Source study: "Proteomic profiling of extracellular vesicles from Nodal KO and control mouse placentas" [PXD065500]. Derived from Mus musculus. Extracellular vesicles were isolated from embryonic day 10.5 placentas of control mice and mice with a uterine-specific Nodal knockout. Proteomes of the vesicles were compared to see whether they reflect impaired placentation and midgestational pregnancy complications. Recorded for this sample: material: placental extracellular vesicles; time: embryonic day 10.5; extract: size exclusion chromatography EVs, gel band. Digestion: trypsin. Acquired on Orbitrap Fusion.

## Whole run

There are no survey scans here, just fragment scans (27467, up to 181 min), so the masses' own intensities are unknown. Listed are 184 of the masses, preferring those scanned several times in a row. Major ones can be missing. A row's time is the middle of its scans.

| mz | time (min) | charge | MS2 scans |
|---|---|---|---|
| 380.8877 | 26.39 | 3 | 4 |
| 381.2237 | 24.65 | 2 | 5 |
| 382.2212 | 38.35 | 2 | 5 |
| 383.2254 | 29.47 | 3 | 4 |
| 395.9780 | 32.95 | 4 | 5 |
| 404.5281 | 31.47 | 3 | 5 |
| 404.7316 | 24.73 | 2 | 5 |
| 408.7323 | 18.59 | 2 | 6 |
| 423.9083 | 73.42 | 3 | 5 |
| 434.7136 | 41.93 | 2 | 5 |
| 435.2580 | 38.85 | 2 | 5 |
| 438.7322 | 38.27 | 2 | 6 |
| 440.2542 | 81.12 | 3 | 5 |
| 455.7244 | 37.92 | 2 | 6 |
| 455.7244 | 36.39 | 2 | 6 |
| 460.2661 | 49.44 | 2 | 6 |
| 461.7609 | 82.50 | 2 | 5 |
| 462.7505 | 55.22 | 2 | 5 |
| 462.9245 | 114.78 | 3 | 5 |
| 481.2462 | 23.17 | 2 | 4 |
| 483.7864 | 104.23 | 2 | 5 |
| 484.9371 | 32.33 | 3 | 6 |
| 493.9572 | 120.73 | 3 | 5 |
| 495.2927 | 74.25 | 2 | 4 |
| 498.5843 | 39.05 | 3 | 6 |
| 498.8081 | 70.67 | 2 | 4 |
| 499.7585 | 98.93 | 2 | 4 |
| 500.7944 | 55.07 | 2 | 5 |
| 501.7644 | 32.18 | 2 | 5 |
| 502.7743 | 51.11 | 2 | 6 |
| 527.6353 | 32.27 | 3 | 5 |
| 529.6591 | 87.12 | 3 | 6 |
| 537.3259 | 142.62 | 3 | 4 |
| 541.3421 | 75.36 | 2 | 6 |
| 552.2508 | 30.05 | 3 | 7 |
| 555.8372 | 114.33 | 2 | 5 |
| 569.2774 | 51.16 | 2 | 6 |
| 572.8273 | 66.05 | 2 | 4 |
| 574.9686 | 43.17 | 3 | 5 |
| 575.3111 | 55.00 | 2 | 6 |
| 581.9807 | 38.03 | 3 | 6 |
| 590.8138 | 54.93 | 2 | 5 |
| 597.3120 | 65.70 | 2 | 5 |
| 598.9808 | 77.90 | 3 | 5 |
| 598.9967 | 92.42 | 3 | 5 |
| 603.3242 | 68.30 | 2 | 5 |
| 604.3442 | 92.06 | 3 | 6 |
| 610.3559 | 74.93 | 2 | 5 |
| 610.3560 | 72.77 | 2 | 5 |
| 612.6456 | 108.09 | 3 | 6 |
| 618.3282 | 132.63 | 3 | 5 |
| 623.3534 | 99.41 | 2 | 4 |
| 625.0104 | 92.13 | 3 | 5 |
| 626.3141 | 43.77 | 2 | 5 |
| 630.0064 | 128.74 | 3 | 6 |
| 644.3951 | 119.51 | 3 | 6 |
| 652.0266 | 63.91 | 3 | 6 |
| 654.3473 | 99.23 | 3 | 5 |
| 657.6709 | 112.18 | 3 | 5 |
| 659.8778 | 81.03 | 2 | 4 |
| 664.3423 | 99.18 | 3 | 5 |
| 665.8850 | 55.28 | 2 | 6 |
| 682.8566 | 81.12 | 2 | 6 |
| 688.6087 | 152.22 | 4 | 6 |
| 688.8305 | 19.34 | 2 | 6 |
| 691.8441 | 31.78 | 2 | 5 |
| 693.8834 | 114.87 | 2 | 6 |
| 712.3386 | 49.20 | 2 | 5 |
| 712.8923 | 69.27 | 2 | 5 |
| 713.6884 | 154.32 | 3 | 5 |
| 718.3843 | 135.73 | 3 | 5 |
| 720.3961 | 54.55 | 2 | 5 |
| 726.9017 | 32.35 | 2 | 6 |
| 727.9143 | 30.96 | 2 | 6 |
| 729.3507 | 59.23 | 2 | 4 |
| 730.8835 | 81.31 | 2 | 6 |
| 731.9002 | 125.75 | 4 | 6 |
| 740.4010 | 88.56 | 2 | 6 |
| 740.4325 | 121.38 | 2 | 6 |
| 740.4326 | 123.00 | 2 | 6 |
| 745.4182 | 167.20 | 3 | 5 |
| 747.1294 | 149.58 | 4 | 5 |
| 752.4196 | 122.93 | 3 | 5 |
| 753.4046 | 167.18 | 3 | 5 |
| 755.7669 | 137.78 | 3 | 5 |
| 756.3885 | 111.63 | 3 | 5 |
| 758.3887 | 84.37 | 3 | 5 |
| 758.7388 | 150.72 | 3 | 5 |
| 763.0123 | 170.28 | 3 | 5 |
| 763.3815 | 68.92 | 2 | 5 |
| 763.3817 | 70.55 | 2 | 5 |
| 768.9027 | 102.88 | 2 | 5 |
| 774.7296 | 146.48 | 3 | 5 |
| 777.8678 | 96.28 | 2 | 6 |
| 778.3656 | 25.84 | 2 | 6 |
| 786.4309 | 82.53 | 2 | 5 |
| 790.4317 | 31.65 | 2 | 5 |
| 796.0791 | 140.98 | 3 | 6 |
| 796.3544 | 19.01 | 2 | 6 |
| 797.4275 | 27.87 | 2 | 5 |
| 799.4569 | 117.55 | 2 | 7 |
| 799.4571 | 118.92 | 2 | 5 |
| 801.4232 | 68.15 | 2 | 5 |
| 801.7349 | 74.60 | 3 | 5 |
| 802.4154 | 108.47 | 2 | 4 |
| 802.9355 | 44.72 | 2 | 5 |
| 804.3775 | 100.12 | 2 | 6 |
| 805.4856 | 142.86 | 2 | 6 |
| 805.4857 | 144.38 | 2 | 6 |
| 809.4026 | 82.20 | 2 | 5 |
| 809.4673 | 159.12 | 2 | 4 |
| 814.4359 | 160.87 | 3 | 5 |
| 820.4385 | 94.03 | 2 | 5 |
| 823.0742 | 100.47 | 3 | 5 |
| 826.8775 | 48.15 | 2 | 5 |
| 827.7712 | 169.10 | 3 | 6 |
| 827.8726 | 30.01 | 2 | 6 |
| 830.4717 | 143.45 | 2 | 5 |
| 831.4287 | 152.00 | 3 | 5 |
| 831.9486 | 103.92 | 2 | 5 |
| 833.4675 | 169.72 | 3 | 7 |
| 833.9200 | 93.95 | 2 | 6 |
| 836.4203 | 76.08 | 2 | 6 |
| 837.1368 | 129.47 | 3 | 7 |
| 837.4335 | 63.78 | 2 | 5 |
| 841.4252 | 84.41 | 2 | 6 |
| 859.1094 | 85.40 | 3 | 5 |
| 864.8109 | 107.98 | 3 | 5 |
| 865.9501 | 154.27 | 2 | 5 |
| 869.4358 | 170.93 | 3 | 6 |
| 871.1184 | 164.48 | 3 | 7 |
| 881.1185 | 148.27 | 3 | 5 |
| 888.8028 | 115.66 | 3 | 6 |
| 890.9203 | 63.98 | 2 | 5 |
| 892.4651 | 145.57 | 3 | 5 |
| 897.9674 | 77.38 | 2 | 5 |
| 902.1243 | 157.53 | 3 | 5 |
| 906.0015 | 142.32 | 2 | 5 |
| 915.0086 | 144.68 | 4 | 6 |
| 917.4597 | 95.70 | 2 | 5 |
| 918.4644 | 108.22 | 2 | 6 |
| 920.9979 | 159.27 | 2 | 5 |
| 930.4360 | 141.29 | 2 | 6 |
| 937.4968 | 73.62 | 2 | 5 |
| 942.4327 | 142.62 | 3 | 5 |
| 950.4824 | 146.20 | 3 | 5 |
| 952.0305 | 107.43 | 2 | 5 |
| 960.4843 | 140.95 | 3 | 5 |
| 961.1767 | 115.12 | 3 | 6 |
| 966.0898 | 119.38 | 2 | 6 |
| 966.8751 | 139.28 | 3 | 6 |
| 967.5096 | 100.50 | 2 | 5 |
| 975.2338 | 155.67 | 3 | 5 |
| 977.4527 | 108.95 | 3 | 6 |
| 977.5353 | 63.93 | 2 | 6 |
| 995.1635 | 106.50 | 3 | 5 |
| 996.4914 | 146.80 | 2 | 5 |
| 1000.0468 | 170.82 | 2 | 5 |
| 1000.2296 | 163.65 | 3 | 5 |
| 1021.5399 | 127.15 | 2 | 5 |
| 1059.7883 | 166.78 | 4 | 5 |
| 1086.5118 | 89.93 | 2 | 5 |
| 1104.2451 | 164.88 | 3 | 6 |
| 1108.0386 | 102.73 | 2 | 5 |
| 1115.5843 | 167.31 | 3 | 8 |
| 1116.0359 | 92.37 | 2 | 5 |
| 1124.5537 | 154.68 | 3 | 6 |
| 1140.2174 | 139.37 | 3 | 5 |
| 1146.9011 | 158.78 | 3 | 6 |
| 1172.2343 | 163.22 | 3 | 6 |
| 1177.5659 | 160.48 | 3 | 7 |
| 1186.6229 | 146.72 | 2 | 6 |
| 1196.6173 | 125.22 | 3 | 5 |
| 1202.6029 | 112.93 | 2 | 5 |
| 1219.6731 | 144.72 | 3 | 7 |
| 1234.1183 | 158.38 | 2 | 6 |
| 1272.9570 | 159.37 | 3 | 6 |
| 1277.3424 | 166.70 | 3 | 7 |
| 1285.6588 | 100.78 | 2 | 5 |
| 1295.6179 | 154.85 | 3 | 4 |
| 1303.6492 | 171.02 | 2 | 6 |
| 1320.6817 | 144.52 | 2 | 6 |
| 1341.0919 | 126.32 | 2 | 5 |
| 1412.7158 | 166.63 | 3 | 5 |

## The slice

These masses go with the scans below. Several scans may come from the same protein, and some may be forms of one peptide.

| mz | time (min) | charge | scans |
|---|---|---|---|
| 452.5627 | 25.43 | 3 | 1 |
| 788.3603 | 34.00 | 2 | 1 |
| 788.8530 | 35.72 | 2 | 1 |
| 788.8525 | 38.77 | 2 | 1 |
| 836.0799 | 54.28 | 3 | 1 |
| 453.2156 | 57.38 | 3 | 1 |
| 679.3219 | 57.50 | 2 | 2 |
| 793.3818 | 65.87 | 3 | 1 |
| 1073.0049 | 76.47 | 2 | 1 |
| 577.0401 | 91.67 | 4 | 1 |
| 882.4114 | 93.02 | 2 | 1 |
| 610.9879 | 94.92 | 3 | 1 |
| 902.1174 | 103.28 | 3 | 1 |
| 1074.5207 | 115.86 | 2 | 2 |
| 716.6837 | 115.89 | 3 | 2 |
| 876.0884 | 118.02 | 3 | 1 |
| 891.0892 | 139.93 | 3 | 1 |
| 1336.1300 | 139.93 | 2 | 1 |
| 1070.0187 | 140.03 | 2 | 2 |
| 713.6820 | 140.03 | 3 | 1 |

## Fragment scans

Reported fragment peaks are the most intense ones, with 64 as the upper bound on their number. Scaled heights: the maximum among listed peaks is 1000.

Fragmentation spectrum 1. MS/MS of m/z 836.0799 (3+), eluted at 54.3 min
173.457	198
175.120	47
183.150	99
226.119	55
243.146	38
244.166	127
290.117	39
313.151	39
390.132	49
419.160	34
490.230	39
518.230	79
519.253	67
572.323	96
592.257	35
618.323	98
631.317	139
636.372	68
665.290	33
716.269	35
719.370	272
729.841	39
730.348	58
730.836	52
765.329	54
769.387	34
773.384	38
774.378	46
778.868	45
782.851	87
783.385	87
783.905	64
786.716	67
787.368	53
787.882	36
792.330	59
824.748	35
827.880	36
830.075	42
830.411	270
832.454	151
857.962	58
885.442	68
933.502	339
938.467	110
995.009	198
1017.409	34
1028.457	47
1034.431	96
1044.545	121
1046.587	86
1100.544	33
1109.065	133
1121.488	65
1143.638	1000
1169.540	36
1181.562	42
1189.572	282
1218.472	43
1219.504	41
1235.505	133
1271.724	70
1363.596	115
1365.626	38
Ion assignments: {"175.12": "y1", "243.15": "NK internal", "290.12": "b2", "390.13": "C[+58.0055]EV internal", "419.16": "b3", "490.23": "a4", "518.23": "b4", "519.25": "y4", "572.32": "y10 2+", "618.32": "y5", "631.32": "b5", "636.37": "y11 2+", "719.37": "y6", "730.84": "b12 2+", "787.37": "b13 2+", "787.88": "b13 2+ isotope", "792.33": "b6", "830.08": "p-H2O 3+", "830.41": "p-NH3 3+", "832.45": "y7", "857.96": "y15 2+", "885.44": "b15-H2O 2+", "933.50": "y8", "938.47": "y16 2+", "995.01": "y17 2+", "1017.41": "b8-NH3", "1034.43": "b8", "1044.55": "y18 2+", "1046.59": "y9", "1100.54": "y19-NH3 2+", "1109.07": "y19 2+", "1143.64": "y10", "1189.57": "y20 2+", "1218.47": "b10-NH3", "1235.51": "b10", "1271.72": "y11", "1363.60": "b11"}
Potential peptides:
1) KC[+58.0055]EVLC[+58.0055]NQSNKPITLTVEQSR | 90%

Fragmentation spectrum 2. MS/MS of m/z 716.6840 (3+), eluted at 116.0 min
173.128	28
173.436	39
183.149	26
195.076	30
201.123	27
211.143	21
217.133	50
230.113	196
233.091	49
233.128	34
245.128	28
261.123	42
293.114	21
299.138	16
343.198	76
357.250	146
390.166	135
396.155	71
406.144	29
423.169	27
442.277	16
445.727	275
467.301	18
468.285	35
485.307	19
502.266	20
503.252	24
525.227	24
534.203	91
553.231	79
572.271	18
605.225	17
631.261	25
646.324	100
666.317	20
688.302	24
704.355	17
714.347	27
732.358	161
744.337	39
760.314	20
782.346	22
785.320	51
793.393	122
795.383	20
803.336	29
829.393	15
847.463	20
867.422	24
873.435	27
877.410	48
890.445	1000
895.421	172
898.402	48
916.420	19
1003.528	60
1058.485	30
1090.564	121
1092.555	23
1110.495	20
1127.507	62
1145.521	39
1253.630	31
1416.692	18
Ion assignments: {"173.13": "SL-CO internal", "183.15": "LP-CO internal", "201.12": "SL internal", "211.14": "LP internal", "217.13": "PF-CO internal", "230.11": "b2", "233.13": "PY-CO internal", "245.13": "PF internal", "261.12": "PY internal", "293.11": "YE internal", "343.20": "b3", "357.25": "y3", "390.17": "PYE internal", "406.14": "PFC[+58.0055] internal", "445.73": "y7 2+", "467.30": "y4-H2O", "468.29": "y4-NH3", "485.31": "y4", "502.27": "y8 2+", "503.25": "LPYE internal", "534.20": "PFC[+58.0055]Q internal", "553.23": "PYEY internal", "631.26": "PFC[+58.0055]QP internal", "646.32": "y5", "704.36": "a6", "714.35": "b6-H2O", "732.36": "b6", "744.34": "PFC[+58.0055]QPI internal", "793.39": "y6", "803.34": "PYEYYS internal", "867.42": "a7", "877.41": "b7-H2O", "890.45": "y7", "895.42": "b7", "1003.53": "y8", "1058.49": "b8", "1090.56": "y9", "1127.51": "b9-H2O", "1145.52": "b9", "1253.63": "y10", "1416.69": "y11"}
Potential peptides:
1) TQLPYEYYSLPFC[+58.0055]QPIK | 90%

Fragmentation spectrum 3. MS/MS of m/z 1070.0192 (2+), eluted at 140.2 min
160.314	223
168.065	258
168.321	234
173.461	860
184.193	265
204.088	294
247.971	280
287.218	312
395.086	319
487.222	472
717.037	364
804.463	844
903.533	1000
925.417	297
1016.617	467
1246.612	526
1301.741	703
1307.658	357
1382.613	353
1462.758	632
Ion assignments: {"804.46": "y7", "903.53": "y8", "1016.62": "y9", "1301.74": "y12", "1462.76": "y13"}
Potential peptides:
1) VSC[+58.0055]LDTC[+58.0055]GDLLVTLQSLSR | 90%

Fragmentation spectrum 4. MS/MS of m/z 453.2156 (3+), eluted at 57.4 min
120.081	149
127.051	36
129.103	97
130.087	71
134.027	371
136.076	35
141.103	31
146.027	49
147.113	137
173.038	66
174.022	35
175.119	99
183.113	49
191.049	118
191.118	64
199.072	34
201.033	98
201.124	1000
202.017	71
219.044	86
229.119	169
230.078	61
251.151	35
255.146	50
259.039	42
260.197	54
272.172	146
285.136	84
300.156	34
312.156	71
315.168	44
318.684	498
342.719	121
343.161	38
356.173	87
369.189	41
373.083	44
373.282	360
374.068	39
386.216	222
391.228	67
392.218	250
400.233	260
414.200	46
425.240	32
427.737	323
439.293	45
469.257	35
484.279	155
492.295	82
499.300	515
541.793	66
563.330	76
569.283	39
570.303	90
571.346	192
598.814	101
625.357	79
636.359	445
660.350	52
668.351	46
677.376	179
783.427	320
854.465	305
Ion assignments: {"120.08": "imm. F", "134.03": "a1", "175.12": "y1", "191.05": "a2", "201.03": "b2-H2O", "201.12": "DI-CO internal", "219.04": "b2", "229.12": "DI internal", "230.08": "GGD internal", "251.15": "HL internal", "255.15": "y2-NH3", "272.17": "y2", "285.14": "FH internal", "300.16": "DIA internal", "318.68": "y5 2+", "343.16": "GGDI internal", "356.17": "AFH internal", "369.19": "y3-NH3", "373.08": "b4-H2O", "386.22": "y3", "392.22": "y6 2+", "427.74": "y7 2+", "469.26": "IAFH internal", "484.28": "y8 2+", "499.30": "y4", "541.79": "y9 2+", "570.30": "y10 2+", "598.81": "y11 2+", "636.36": "y5", "783.43": "y6", "854.47": "y7"}
Potential peptides:
1) C[+58.0055]GGDIAFHLNPR | 90%

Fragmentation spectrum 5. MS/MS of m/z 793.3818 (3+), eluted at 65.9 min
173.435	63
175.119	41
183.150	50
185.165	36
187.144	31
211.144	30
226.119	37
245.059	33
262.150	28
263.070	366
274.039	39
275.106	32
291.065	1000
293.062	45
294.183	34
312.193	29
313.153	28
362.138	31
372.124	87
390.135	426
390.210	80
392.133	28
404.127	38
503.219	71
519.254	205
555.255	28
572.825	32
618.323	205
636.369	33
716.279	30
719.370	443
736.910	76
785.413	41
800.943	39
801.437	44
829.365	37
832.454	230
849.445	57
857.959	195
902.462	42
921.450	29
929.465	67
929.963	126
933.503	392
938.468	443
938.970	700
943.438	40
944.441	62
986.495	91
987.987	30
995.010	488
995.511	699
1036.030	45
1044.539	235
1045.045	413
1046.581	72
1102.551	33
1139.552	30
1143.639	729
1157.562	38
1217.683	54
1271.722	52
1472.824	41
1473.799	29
Relative to scan 1, this peptide measures about 128.09 Da lighter. Recurring here: that scan's y8, y9, y10, y11 2+, y15 2+, y16 2+, y17 2+ and y18 2+. Shifted by that mass: that scan's b3 to 291.07 (b2 here), b4 to 390.14 (b3 here), b5 to 503.22 (b4 here).
Ion assignments: {"175.12": "y1", "183.15": "PI-CO internal", "211.14": "PI internal", "262.15": "y2", "263.07": "a2", "275.11": "LC[+58.0055] internal", "291.07": "b2", "294.18": "PIT-H2O internal", "312.19": "PIT internal", "362.14": "a3", "372.12": "b3-H2O", "390.14": "b3", "390.21": "y3", "404.13": "C[+58.0055]NQ internal", "503.22": "b4", "519.25": "y4", "618.32": "y5", "636.37": "y11 2+", "719.37": "y6", "736.91": "y13 2+", "800.94": "y14 2+", "801.44": "y14 2+ isotope", "832.45": "y7", "849.45": "y15-NH3 2+", "857.96": "y15 2+", "921.45": "b16-H2O 2+", "929.47": "y16-H2O 2+", "929.96": "y16-NH3 2+", "933.50": "y8", "938.47": "y16 2+", "938.97": "y16 2+ isotope", "986.50": "y17-NH3 2+", "995.01": "y17 2+", "995.51": "y17 2+ isotope", "1036.03": "y18-NH3 2+", "1044.54": "y18 2+", "1045.05": "y18 2+ isotope", "1046.58": "y9", "1143.64": "y10", "1472.82": "y13"}
Potential peptides:
1) C[+58.0055]EVLC[+58.0055]NQSNKPITLTVEQSR | 90%

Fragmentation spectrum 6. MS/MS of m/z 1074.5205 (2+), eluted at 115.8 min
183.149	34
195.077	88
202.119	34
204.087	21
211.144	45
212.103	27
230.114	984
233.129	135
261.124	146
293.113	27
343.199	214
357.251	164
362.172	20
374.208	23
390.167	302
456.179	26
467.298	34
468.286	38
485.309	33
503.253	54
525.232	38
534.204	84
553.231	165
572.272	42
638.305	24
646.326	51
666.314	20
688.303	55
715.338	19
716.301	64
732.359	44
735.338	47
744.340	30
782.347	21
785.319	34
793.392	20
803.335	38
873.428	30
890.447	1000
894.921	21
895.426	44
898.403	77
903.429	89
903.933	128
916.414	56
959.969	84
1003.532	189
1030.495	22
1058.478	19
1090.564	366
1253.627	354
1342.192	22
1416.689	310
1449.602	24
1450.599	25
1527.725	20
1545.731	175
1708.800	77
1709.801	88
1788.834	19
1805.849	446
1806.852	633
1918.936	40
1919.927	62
The same neutral mass as scan 2, in a different charge state and at about the same time. Shared peaks include scan 2's y4, y5, y6, y7, y8, y9, y10 and y11.
Ion assignments: {"183.15": "LP-CO internal", "202.12": "a2", "211.14": "LP internal", "212.10": "b2-H2O", "230.11": "b2", "233.13": "PY-CO internal", "261.12": "PY internal", "293.11": "YE internal", "343.20": "b3", "357.25": "y3", "374.21": "LPY internal", "390.17": "PYE internal", "456.18": "YEY internal", "467.30": "y4-H2O", "468.29": "y4-NH3", "485.31": "y4", "503.25": "LPYE internal", "534.20": "PFC[+58.0055]Q internal", "553.23": "PYEY internal", "646.33": "y5", "715.34": "b6-NH3", "716.30": "PYEYY internal", "732.36": "b6", "744.34": "PFC[+58.0055]QPI internal", "793.39": "y6", "803.34": "PYEYYS internal", "873.43": "y7-NH3", "890.45": "y7", "894.92": "y14-NH3 2+", "895.43": "b7", "903.43": "y14 2+", "903.93": "y14 2+ isotope", "959.97": "y15 2+", "1003.53": "y8", "1030.50": "a8", "1058.48": "b8", "1090.56": "y9", "1253.63": "y10", "1416.69": "y11", "1527.73": "y12-H2O", "1545.73": "y12", "1708.80": "y13", "1709.80": "y13 isotope", "1788.83": "y14-NH3", "1805.85": "y14", "1806.85": "y14 isotope", "1918.94": "y15", "1919.93": "y15 isotope"}
Potential peptides:
1) TQLPYEYYSLPFC[+58.0055]QPIK | 90%

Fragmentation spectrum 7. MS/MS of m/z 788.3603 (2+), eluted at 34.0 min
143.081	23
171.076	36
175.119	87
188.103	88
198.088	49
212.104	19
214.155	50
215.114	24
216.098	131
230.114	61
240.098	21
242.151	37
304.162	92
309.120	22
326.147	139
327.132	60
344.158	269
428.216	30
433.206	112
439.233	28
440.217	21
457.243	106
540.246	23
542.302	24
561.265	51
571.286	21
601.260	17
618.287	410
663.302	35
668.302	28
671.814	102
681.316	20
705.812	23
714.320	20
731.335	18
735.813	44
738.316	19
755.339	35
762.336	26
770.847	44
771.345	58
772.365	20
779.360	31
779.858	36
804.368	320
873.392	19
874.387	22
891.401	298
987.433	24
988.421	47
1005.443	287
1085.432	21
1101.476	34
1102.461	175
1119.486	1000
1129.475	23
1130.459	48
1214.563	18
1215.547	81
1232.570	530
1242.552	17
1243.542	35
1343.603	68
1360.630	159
Ion assignments: {"175.12": "y1", "188.10": "a2", "198.09": "b2-H2O", "212.10": "TQ-H2O internal", "214.16": "QI-CO internal", "216.10": "b2", "230.11": "TQ internal", "242.15": "QI internal", "304.16": "y2", "326.15": "b3-H2O", "327.13": "b3-NH3", "344.16": "b3", "433.21": "y3", "439.23": "b4-H2O", "440.22": "b4-NH3", "457.24": "b4", "561.27": "y4", "571.29": "b5", "601.26": "y5-NH3", "618.29": "y5", "668.30": "b6-NH3", "671.81": "y11-H2O 2+", "755.34": "b7-NH3", "772.37": "b7", "779.36": "p-H2O 2+", "779.86": "p-NH3 2+", "804.37": "y6", "873.39": "y7-H2O", "891.40": "y7", "987.43": "y8-H2O", "988.42": "y8-NH3", "1005.44": "y8", "1101.48": "y9-H2O", "1102.46": "y9-NH3", "1119.49": "y9", "1214.56": "y10-H2O", "1215.55": "y10-NH3", "1232.57": "y10", "1343.60": "y11-NH3", "1360.63": "y11"}
Potential peptides:
1) NTQINNSWGQEER | 99%

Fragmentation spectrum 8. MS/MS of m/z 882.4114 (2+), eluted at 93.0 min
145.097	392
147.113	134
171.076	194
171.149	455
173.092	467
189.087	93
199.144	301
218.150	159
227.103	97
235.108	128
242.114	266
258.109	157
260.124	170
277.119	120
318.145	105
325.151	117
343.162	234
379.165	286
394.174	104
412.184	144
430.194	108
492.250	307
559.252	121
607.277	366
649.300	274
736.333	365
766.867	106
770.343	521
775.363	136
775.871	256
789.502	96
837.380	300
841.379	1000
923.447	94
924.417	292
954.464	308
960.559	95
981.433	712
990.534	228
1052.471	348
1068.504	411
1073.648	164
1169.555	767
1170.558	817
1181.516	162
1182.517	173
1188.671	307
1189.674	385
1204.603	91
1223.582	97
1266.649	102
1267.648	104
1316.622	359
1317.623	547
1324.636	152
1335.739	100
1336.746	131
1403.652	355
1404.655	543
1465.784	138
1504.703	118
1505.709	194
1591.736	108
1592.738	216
Ion assignments: {"145.10": "a2", "147.11": "y1", "171.08": "ST-H2O internal", "173.09": "b2", "189.09": "ST internal", "218.15": "y2", "235.11": "SF internal", "242.11": "b3-H2O", "260.12": "b3", "343.16": "b4-H2O", "379.17": "y3", "430.19": "b5-H2O", "492.25": "y4", "607.28": "y5", "770.34": "y6", "841.38": "y7", "923.45": "b9", "954.46": "y8", "1068.50": "y9", "1169.56": "y10", "1170.56": "y10 isotope", "1316.62": "y11", "1317.62": "y11 isotope", "1403.65": "y12", "1404.66": "y12 isotope", "1504.70": "y13", "1505.71": "y13 isotope", "1591.74": "y14"}
Potential peptides:
1) TASTSFTNIAYDLC[+58.0055]AK | 90%

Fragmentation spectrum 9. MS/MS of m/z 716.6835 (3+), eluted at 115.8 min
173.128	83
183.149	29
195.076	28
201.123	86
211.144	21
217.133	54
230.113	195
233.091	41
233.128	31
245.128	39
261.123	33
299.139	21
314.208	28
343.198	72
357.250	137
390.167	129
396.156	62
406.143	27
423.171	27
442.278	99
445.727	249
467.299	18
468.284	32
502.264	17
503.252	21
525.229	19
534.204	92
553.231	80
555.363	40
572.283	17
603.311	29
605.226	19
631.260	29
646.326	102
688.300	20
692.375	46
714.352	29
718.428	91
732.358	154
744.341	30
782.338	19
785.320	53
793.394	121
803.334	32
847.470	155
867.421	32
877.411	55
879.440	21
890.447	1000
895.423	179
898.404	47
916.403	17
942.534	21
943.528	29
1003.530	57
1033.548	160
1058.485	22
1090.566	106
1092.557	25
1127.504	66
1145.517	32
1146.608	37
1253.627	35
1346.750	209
Same precursor as scan 2 and at about the same time. Recurring here: that scan's y5, y6, y7, y7 2+, y8, y8 2+, y9 and y10.
Ion assignments: {"173.13": "SL-CO internal", "183.15": "LP-CO internal", "201.12": "SL internal", "211.14": "LP internal", "217.13": "PF-CO internal", "230.11": "b2", "233.13": "PY-CO internal", "245.13": "PF internal", "261.12": "PY internal", "343.20": "b3", "357.25": "y3", "390.17": "PYE internal", "406.14": "PFC[+58.0055] internal", "445.73": "y7 2+", "467.30": "y4-H2O", "468.28": "y4-NH3", "502.26": "y8 2+", "503.25": "LPYE internal", "534.20": "PFC[+58.0055]Q internal", "553.23": "PYEY internal", "603.31": "b5", "631.26": "PFC[+58.0055]QP internal", "646.33": "y5", "714.35": "b6-H2O", "732.36": "b6", "744.34": "PFC[+58.0055]QPI internal", "793.39": "y6", "803.33": "PYEYYS internal", "867.42": "a7", "877.41": "b7-H2O", "890.45": "y7", "895.42": "b7", "1003.53": "y8", "1058.49": "b8", "1090.57": "y9", "1127.50": "b9-H2O", "1145.52": "b9", "1253.63": "y10"}
Potential peptides:
1) TQLPYEYYSLPFC[+58.0055]QPIK | 90%

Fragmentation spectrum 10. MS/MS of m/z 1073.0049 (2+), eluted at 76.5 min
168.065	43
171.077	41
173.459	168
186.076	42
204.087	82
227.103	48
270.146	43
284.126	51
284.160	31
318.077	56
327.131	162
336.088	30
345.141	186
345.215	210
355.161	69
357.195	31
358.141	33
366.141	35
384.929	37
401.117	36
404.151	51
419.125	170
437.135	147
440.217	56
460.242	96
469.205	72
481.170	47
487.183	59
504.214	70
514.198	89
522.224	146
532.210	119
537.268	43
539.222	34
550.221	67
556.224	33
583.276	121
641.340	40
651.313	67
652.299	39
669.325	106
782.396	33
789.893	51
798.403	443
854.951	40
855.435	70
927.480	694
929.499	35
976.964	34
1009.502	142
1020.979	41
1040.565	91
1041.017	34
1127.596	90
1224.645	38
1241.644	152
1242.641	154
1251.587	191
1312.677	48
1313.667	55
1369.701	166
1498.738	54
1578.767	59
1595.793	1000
Ion assignments: {"227.10": "PE internal", "284.13": "PEG internal", "318.08": "b3-H2O", "336.09": "b3", "345.22": "y3", "355.16": "PQE internal", "419.13": "b4-H2O", "437.14": "b4", "460.24": "y4", "469.21": "PEGAN internal", "522.22": "a5", "532.21": "b5-H2O", "550.22": "b5", "583.28": "PQEID internal", "789.89": "y15-NH3 2+", "798.40": "y15 2+", "854.95": "y16 2+", "927.48": "y8", "976.96": "y18-H2O 2+", "1020.98": "y19-NH3 2+", "1040.57": "y9", "1127.60": "y10", "1241.64": "y11", "1242.64": "y11 isotope", "1312.68": "y12", "1313.67": "y12 isotope", "1369.70": "y13", "1498.74": "y14", "1578.77": "y15-NH3", "1595.79": "y15"}
Potential peptides:
1) SSC[+58.0055]TLPEGANSLPQEIDPTK | 90%

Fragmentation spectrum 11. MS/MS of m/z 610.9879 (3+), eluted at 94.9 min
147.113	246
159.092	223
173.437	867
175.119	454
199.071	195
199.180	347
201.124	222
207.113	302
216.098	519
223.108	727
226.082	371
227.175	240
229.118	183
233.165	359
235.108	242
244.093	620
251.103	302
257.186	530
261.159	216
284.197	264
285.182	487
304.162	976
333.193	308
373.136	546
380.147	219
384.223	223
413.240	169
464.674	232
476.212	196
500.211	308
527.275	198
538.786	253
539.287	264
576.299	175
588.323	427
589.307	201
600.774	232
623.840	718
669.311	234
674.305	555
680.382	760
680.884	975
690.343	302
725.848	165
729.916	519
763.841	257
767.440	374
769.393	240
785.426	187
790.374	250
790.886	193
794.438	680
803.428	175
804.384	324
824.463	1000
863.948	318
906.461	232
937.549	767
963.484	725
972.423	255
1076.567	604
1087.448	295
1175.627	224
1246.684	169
Ion assignments: {"147.11": "y1", "159.09": "imm. W", "216.10": "a2", "226.08": "b2-H2O", "244.09": "b2", "284.20": "VLA internal", "333.19": "y2", "373.14": "b3", "413.24": "EVLA internal", "527.28": "y4", "538.79": "y9 2+", "539.29": "y9 2+ isotope", "588.32": "y10 2+", "623.84": "y11 2+", "680.38": "y12 2+", "680.88": "y12 2+ isotope", "729.92": "y13 2+", "769.39": "y6", "785.43": "y14-H2O 2+", "794.44": "y14 2+", "906.46": "y7", "963.48": "y8", "1076.57": "y9", "1175.63": "y10", "1246.68": "y11"}
Potential peptides:
1) NEEVLAVLGHELGHWK | 99%

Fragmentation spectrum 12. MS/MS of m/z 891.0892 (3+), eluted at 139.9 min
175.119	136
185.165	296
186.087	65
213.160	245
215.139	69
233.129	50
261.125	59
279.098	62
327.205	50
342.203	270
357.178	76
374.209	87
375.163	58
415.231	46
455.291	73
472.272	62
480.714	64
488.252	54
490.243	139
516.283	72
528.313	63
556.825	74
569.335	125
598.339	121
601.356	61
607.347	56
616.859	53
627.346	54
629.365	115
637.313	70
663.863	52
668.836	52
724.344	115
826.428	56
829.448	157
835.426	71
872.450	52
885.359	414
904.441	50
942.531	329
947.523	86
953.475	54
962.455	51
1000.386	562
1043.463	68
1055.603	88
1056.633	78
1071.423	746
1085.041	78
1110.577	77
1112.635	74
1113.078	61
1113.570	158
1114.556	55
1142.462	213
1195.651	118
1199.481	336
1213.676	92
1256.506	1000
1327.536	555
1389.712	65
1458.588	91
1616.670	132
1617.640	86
Ion assignments: {"175.12": "y1", "185.17": "a2", "186.09": "AGG internal", "213.16": "b2", "233.13": "PY-CO internal", "261.13": "PY internal", "342.20": "b3", "357.18": "EIN internal", "374.21": "PYL internal", "375.16": "NPY internal", "455.29": "b4", "488.25": "INPY internal", "490.24": "y3", "569.34": "b5", "637.31": "y4", "724.34": "y5", "829.45": "b7", "885.36": "y6", "942.53": "b8", "1000.39": "y7", "1043.46": "y19-NH3 2+", "1071.42": "y8", "1112.64": "b10", "1142.46": "y9", "1199.48": "y10", "1213.68": "b11", "1256.51": "y11", "1327.54": "y12", "1458.59": "y13", "1616.67": "y15"}
Potential peptides:
1) VIEINPYLLGTMAGGAADC[+58.0055]SFWER | 90%

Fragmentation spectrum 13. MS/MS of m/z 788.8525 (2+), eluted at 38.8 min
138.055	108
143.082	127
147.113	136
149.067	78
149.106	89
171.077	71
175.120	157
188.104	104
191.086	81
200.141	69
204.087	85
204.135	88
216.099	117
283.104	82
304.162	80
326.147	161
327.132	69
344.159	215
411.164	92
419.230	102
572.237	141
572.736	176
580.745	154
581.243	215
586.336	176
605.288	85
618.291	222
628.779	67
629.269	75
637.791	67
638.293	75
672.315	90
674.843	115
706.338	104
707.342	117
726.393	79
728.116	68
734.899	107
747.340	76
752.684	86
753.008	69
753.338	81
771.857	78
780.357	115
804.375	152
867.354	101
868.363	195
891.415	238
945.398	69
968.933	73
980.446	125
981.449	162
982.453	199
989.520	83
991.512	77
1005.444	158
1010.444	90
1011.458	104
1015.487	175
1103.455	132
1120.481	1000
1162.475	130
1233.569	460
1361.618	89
Ion assignments: {"175.12": "y1", "188.10": "a2", "216.10": "b2", "304.16": "y2", "326.15": "b3-H2O", "327.13": "b3-NH3", "344.16": "b3", "618.29": "y5", "672.32": "y11-H2O 2+", "780.36": "p-NH3 2+", "804.38": "y6", "891.42": "y7", "1005.44": "y8", "1103.46": "y9-NH3", "1120.48": "y9", "1233.57": "y10", "1361.62": "y11"}
Potential peptides:
1) NTQIN(+0.98)NSWGQEER | 40%
2) none of these | 60%

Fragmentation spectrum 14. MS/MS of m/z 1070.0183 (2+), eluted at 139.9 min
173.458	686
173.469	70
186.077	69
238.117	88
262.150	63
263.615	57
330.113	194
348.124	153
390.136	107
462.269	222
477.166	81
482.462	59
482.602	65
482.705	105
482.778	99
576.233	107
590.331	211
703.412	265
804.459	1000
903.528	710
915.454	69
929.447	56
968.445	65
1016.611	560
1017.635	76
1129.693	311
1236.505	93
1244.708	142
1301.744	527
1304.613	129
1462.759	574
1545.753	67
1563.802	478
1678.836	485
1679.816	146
The same precursor as scan 3 and at about the same time. Shared peaks include scan 3's y7, y8, y9, y12 and y13.
Ion assignments: {"262.15": "y2", "330.11": "b3-H2O", "348.12": "b3", "390.14": "C[+58.0055]LD internal", "462.27": "y4", "477.17": "SC[+58.0055]LD internal", "576.23": "b5", "590.33": "y5", "703.41": "y6", "804.46": "y7", "903.53": "y8", "968.45": "y17-NH3 2+", "1016.61": "y9", "1129.69": "y10", "1236.51": "b11", "1244.71": "y11", "1301.74": "y12", "1462.76": "y13", "1563.80": "y14", "1678.84": "y15", "1679.82": "y15 isotope"}
Potential peptides:
1) VSC[+58.0055]LDTC[+58.0055]GDLLVTLQSLSR | 90%

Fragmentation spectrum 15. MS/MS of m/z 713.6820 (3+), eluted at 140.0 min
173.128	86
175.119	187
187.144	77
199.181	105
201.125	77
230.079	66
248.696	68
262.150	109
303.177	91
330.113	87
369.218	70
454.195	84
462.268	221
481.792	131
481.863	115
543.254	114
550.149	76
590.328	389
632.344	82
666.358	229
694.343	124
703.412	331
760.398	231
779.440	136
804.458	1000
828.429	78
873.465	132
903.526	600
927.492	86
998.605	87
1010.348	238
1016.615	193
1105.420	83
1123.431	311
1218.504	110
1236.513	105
The same neutral mass as scan 3, at another charge and at about the same time. Recurring here: scan 3's y7, y8 and y9.
Ion assignments: {"173.13": "VT-CO internal", "175.12": "y1", "201.13": "VT internal", "262.15": "y2", "330.11": "b3-H2O", "462.27": "y4", "590.33": "y5", "703.41": "y6", "804.46": "y7", "903.53": "y8", "998.61": "y9-H2O", "1010.35": "b9", "1016.62": "y9", "1105.42": "b10-H2O", "1123.43": "b10", "1218.50": "b11-H2O", "1236.51": "b11"}
Potential peptides:
1) VSC[+58.0055]LDTC[+58.0055]GDLLVTLQSLSR | 90%

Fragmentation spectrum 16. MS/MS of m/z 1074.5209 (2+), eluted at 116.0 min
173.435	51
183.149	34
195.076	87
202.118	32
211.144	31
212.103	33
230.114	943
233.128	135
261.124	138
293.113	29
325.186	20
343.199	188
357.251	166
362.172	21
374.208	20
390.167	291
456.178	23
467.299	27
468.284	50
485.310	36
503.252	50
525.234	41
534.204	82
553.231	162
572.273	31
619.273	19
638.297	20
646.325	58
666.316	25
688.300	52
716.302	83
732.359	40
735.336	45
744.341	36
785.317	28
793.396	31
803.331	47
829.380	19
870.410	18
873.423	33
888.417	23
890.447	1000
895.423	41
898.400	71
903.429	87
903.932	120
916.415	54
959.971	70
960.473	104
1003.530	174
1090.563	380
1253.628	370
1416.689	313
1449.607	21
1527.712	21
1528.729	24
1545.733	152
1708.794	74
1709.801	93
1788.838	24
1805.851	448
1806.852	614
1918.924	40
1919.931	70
Same precursor as scan 6 and at about the same time. The peaks in common include scan 6's y10, y11, y12, y13, y14, y14 2+, y15 and y15 2+.
Ion assignments: {"183.15": "LP-CO internal", "202.12": "a2", "211.14": "LP internal", "212.10": "b2-H2O", "230.11": "b2", "233.13": "PY-CO internal", "261.12": "PY internal", "293.11": "YE internal", "325.19": "b3-H2O", "343.20": "b3", "357.25": "y3", "374.21": "LPY internal", "390.17": "PYE internal", "456.18": "YEY internal", "467.30": "y4-H2O", "468.28": "y4-NH3", "485.31": "y4", "503.25": "LPYE internal", "534.20": "PFC[+58.0055]Q internal", "553.23": "PYEY internal", "646.33": "y5", "716.30": "PYEYY internal", "732.36": "b6", "744.34": "PFC[+58.0055]QPI internal", "793.40": "y6", "803.33": "PYEYYS internal", "873.42": "y7-NH3", "890.45": "y7", "895.42": "b7", "903.43": "y14 2+", "903.93": "y14 2+ isotope", "959.97": "y15 2+", "960.47": "y15 2+ isotope", "1003.53": "y8", "1090.56": "y9", "1253.63": "y10", "1416.69": "y11", "1527.71": "y12-H2O", "1528.73": "y12-H2O isotope", "1545.73": "y12", "1708.79": "y13", "1709.80": "y13 isotope", "1788.84": "y14-NH3", "1805.85": "y14", "1806.85": "y14 isotope", "1918.92": "y15", "1919.93": "y15 isotope"}
Potential peptides:
1) TQLPYEYYSLPFC[+58.0055]QPIK | 90%

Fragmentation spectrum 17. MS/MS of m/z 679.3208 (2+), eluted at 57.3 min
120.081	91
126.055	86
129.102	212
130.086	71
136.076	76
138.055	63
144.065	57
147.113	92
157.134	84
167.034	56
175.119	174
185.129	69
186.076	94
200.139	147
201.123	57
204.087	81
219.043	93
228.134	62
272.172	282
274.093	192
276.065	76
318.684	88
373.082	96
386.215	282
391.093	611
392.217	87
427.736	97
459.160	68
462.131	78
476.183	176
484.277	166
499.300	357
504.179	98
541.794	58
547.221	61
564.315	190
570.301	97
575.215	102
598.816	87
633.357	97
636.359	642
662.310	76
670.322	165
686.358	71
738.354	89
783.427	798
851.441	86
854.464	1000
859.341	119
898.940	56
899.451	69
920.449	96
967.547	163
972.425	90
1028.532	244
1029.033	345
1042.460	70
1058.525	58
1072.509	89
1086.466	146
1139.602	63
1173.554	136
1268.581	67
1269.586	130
Same neutral mass as scan 4, in a different charge state and at about the same time. The peaks in common include scan 4's y6, y6 2+, y7, y7 2+, y8 2+, y9 2+, y10 2+ and y11 2+.
Ion assignments: {"120.08": "imm. F", "157.13": "IA-CO internal", "175.12": "y1", "185.13": "IA internal", "200.14": "LN-CO internal", "219.04": "b2", "228.13": "LN internal", "272.17": "y2", "276.07": "b3", "373.08": "b4-H2O", "386.22": "y3", "391.09": "b4", "392.22": "y6 2+", "427.74": "y7 2+", "476.18": "a5", "484.28": "y8 2+", "499.30": "y4", "504.18": "b5", "541.79": "y9 2+", "547.22": "a6", "570.30": "y10 2+", "575.22": "b6", "598.82": "y11 2+", "636.36": "y5", "670.32": "p-H2O 2+", "783.43": "y6", "854.46": "y7", "859.34": "b8", "967.55": "y8", "972.43": "b9", "1086.47": "b10", "1139.60": "y10"}
Potential peptides:
1) C[+58.0055]GGDIAFHLNPR | 90%

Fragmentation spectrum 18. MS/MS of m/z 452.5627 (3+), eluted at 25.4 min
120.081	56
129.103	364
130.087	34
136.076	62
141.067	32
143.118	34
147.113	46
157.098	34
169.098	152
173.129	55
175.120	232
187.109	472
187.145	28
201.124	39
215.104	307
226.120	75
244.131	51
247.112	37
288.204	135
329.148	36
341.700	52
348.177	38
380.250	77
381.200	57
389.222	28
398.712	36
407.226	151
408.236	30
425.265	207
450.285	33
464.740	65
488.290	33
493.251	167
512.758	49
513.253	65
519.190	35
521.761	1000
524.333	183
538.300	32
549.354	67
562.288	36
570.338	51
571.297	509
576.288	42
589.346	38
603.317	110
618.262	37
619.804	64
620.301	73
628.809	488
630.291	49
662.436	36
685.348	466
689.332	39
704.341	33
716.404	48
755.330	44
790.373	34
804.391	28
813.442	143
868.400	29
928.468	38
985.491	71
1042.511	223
Ion assignments: {"129.10": "VG-CO internal", "157.10": "VG internal", "175.12": "y1", "187.11": "a2", "215.10": "b2", "244.13": "DK internal", "288.20": "y2", "329.15": "DVGG internal", "348.18": "y9 3+", "381.20": "y10 3+", "398.71": "y6-NH3 2+", "407.23": "y6 2+", "408.24": "y3-NH3", "425.27": "y3", "464.74": "y7 2+", "493.25": "y8 2+", "512.76": "y9-H2O 2+", "513.25": "y9-NH3 2+", "521.76": "y9 2+", "524.33": "y4", "562.29": "y10-H2O 2+", "571.30": "y10 2+", "619.80": "y11-H2O 2+", "620.30": "y11-NH3 2+", "628.81": "y11 2+", "685.35": "y5", "813.44": "y6", "928.47": "y7", "985.49": "y8", "1042.51": "y9"}
Potential peptides:
1) VDVGGDKC[+58.0055]VHLR | 90%

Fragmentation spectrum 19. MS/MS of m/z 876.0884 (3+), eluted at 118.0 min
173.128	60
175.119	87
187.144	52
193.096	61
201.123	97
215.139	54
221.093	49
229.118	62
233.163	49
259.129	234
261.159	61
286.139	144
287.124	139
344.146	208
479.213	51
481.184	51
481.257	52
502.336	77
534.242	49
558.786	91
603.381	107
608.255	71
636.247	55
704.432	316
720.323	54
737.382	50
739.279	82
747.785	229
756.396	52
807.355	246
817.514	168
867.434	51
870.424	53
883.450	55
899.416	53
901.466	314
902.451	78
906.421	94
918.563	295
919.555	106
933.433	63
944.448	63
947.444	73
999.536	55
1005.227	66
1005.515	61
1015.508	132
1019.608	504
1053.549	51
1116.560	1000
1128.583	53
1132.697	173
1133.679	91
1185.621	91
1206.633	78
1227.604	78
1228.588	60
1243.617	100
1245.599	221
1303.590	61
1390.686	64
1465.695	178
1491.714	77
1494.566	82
Ion assignments: {"175.12": "y1", "502.34": "y4", "603.38": "y5", "704.43": "y6", "739.28": "b13-NH3 2+", "747.79": "b13 2+", "817.51": "y7", "918.56": "y8", "919.56": "y8 isotope", "1019.61": "y9", "1132.70": "y10", "1494.57": "b13"}
Potential peptides:
1) TFHETLNC[+58.0055]C[+58.0055]GSNALTTLTTTILR | 90%

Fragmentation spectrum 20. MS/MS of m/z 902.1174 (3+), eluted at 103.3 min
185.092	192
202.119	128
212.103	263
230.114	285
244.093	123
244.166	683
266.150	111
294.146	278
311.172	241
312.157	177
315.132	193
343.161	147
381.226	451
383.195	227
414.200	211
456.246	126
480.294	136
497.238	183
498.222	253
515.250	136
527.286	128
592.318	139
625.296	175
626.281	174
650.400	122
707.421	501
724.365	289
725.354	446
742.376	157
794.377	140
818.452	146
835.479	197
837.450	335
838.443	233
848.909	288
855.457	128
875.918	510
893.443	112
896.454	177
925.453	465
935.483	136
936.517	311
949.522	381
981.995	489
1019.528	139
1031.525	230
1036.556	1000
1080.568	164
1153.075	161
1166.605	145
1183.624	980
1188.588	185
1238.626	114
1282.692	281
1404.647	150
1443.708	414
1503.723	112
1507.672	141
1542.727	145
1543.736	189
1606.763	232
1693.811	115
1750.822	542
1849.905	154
Ion assignments: {"202.12": "a2", "212.10": "b2-H2O", "230.11": "b2", "244.09": "DQ internal", "244.17": "y2", "311.17": "b3-H2O", "312.16": "b3-NH3", "315.13": "ADQ internal", "343.16": "DQV internal", "381.23": "y3", "383.20": "b4-NH3", "414.20": "VADQ internal", "456.25": "DQVL internal", "480.29": "y4", "497.24": "b5-H2O", "498.22": "b5-NH3", "515.25": "b5", "592.32": "y11 2+", "625.30": "b6-H2O", "626.28": "b6-NH3", "650.40": "y6", "707.42": "y7", "724.37": "b7-H2O", "725.35": "b7-NH3", "742.38": "b7", "818.45": "y8-NH3", "835.48": "y8", "837.45": "b8-H2O", "838.44": "b8-H2O isotope", "855.46": "b8", "875.92": "y16 2+", "896.45": "p-NH3 3+", "925.45": "y17 2+", "936.52": "b9-H2O", "949.52": "y9", "982.00": "y18 2+", "1019.53": "y10-NH3", "1031.53": "y19 2+", "1036.56": "y10", "1080.57": "b11-H2O", "1153.08": "y21 2+", "1166.61": "y11-NH3", "1183.62": "y11", "1188.59": "y22 2+", "1282.69": "y12", "1404.65": "b13-H2O", "1443.71": "y13", "1503.72": "b14-H2O", "1606.76": "y14", "1693.81": "y15", "1750.82": "y16", "1849.91": "y17"}
Potential peptides:
1) QTVADQVLVGSYC[+58.0055]VFSNQGGLVHPK | 90%

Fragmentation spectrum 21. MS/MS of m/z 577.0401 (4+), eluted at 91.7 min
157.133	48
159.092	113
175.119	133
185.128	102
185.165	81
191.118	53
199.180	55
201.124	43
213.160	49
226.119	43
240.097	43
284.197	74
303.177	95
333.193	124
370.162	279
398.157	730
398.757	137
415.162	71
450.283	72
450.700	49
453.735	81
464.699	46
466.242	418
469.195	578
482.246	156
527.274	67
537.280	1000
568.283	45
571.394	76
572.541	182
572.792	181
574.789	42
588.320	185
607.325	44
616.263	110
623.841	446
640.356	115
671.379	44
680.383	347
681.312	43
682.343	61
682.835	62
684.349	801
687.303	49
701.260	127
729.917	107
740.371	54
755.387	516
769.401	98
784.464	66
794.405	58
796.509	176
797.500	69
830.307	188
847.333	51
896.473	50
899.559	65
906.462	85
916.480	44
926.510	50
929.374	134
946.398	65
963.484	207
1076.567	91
Relative to scan 11, the neutral mass is about 474.19 Da heavier. Recurring here: scan 11's y6, y7, y8, y9, y10 2+, y11 2+, y12 2+ and y13 2+. Shifted by that mass: that scan's b3 to 847.33 (b7 here).
Ion assignments: {"159.09": "imm. W", "284.20": "VLA internal", "333.19": "y2", "415.16": "b7-H2O 2+", "453.74": "y7 2+", "464.70": "b8-H2O 2+", "482.25": "y8 2+", "527.27": "y4", "572.54": "p-H2O 4+", "572.79": "p-NH3 4+", "588.32": "y10 2+", "623.84": "y11 2+", "640.36": "y5", "671.38": "y12-H2O 2+", "680.38": "y12 2+", "701.26": "b6-NH3", "729.92": "y13 2+", "769.40": "y6", "830.31": "b7-NH3", "847.33": "b7", "906.46": "y7", "929.37": "b8-NH3", "946.40": "b8", "963.48": "y8", "1076.57": "y9"}
Potential peptides:
1) QGC[+58.0055]KNEEVLAVLGHELGHWK | 90%

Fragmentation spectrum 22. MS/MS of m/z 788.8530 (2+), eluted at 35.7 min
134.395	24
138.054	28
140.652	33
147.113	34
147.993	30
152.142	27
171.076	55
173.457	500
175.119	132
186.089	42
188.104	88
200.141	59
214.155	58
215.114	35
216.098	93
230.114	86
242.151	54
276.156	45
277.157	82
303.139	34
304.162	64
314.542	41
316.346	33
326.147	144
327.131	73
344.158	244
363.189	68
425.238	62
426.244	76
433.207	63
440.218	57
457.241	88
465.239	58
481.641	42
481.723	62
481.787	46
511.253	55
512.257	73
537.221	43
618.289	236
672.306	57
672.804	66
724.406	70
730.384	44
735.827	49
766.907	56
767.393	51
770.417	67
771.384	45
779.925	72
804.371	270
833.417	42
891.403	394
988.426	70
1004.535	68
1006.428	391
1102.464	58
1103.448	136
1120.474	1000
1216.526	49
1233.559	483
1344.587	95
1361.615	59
Ion assignments: {"175.12": "y1", "186.09": "GQ internal", "188.10": "a2", "214.16": "QI-CO internal", "216.10": "b2", "230.11": "TQ internal", "242.15": "QI internal", "304.16": "y2", "326.15": "b3-H2O", "327.13": "b3-NH3", "344.16": "b3", "433.21": "y3", "440.22": "b4-NH3", "457.24": "b4", "618.29": "y5", "672.31": "y11-H2O 2+", "672.80": "y11-NH3 2+", "804.37": "y6", "891.40": "y7", "988.43": "y8-H2O", "1006.43": "y8", "1102.46": "y9-H2O", "1103.45": "y9-NH3", "1120.47": "y9", "1216.53": "y10-NH3", "1233.56": "y10", "1344.59": "y11-NH3", "1361.62": "y11"}
Potential peptides:
1) NTQINN(+0.98)SWGQEER | 40%
2) none of these | 60%

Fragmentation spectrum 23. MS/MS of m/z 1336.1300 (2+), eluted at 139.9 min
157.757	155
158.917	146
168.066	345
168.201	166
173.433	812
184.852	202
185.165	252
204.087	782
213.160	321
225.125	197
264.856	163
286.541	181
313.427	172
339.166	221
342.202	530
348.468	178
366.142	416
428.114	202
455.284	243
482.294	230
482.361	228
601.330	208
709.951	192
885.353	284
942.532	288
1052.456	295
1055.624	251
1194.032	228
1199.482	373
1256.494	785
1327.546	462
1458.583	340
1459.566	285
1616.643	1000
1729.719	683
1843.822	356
The same neutral mass as scan 12, at another charge and at about the same time. The peaks in common include that scan's b4, b8, y6, y10, y11, y12, y13 and y15.
Ion assignments: {"185.17": "a2", "213.16": "b2", "342.20": "b3", "455.28": "b4", "885.35": "y6", "942.53": "b8", "1055.62": "b9", "1199.48": "y10", "1256.49": "y11", "1327.55": "y12", "1458.58": "y13", "1459.57": "y13 isotope", "1616.64": "y15", "1729.72": "y16"}
Potential peptides:
1) VIEINPYLLGTMAGGAADC[+58.0055]SFWER | 90%

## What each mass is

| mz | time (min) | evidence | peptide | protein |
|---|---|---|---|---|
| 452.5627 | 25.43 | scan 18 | VDVGGDKC[+58.0055]VHLR | Cstb |
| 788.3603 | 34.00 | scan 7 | NTQINNSWGQEER | Lgals9 |
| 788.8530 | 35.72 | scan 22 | NTQINN(+0.98)SWGQEER (only a guess) | Lgals9, if the peptide is right |
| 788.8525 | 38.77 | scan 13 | NTQIN(+0.98)NSWGQEER (only a guess) | Lgals9, if the peptide is right |
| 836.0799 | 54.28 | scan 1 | KC[+58.0055]EVLC[+58.0055]NQSNKPITLTVEQSR | Tm9sf4 |
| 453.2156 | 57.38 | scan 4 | C[+58.0055]GGDIAFHLNPR | Lgals9 |
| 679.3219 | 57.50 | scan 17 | C[+58.0055]GGDIAFHLNPR | Lgals9 |
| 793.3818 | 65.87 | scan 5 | C[+58.0055]EVLC[+58.0055]NQSNKPITLTVEQSR | Tm9sf4 |
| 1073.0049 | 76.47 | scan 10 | SSC[+58.0055]TLPEGANSLPQEIDPTK | Tm9sf4 |
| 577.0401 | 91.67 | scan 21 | QGC[+58.0055]KNEEVLAVLGHELGHWK | Zmpste24 |
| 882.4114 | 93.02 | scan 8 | TASTSFTNIAYDLC[+58.0055]AK | Hs2st1 |
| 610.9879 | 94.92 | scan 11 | NEEVLAVLGHELGHWK | Zmpste24 |
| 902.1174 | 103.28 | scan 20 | QTVADQVLVGSYC[+58.0055]VFSNQGGLVHPK | Eif6 |
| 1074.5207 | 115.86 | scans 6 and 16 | TQLPYEYYSLPFC[+58.0055]QPIK | Tm9sf4 |
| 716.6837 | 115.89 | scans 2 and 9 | TQLPYEYYSLPFC[+58.0055]QPIK | Tm9sf4 |
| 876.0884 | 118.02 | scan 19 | TFHETLNC[+58.0055]C[+58.0055]GSNALTTLTTTILR | Cd81 |
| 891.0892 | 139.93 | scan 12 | VIEINPYLLGTMAGGAADC[+58.0055]SFWER | Psmb5 |
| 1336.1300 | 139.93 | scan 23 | VIEINPYLLGTMAGGAADC[+58.0055]SFWER | Psmb5 |
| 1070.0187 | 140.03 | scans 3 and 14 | VSC[+58.0055]LDTC[+58.0055]GDLLVTLQSLSR | Nomo1 |
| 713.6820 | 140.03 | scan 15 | VSC[+58.0055]LDTC[+58.0055]GDLLVTLQSLSR | Nomo1 |

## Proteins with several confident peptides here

- Scans 1, 2, 5, 6, 9, 10 and 16: 4 peptides of Transmembrane 9 superfamily member 4 (Tm9sf4, Q8BH24). These scans cover residues 52-68, 99-119 and 226-245 of its 643 residues.
- Scans 4, 7 and 17: 2 peptides of Galectin-9 (Lgals9, O08573). These scans cover residues 258-269 and 278-290 of its 353 residues. Scans 13 and 22 may belong here too.
- Scans 11 and 21: 2 peptides of CAAX prenyl protease 1 homolog (Zmpste24, Q80W54). These scans cover residues 322-341 of its 475 residues.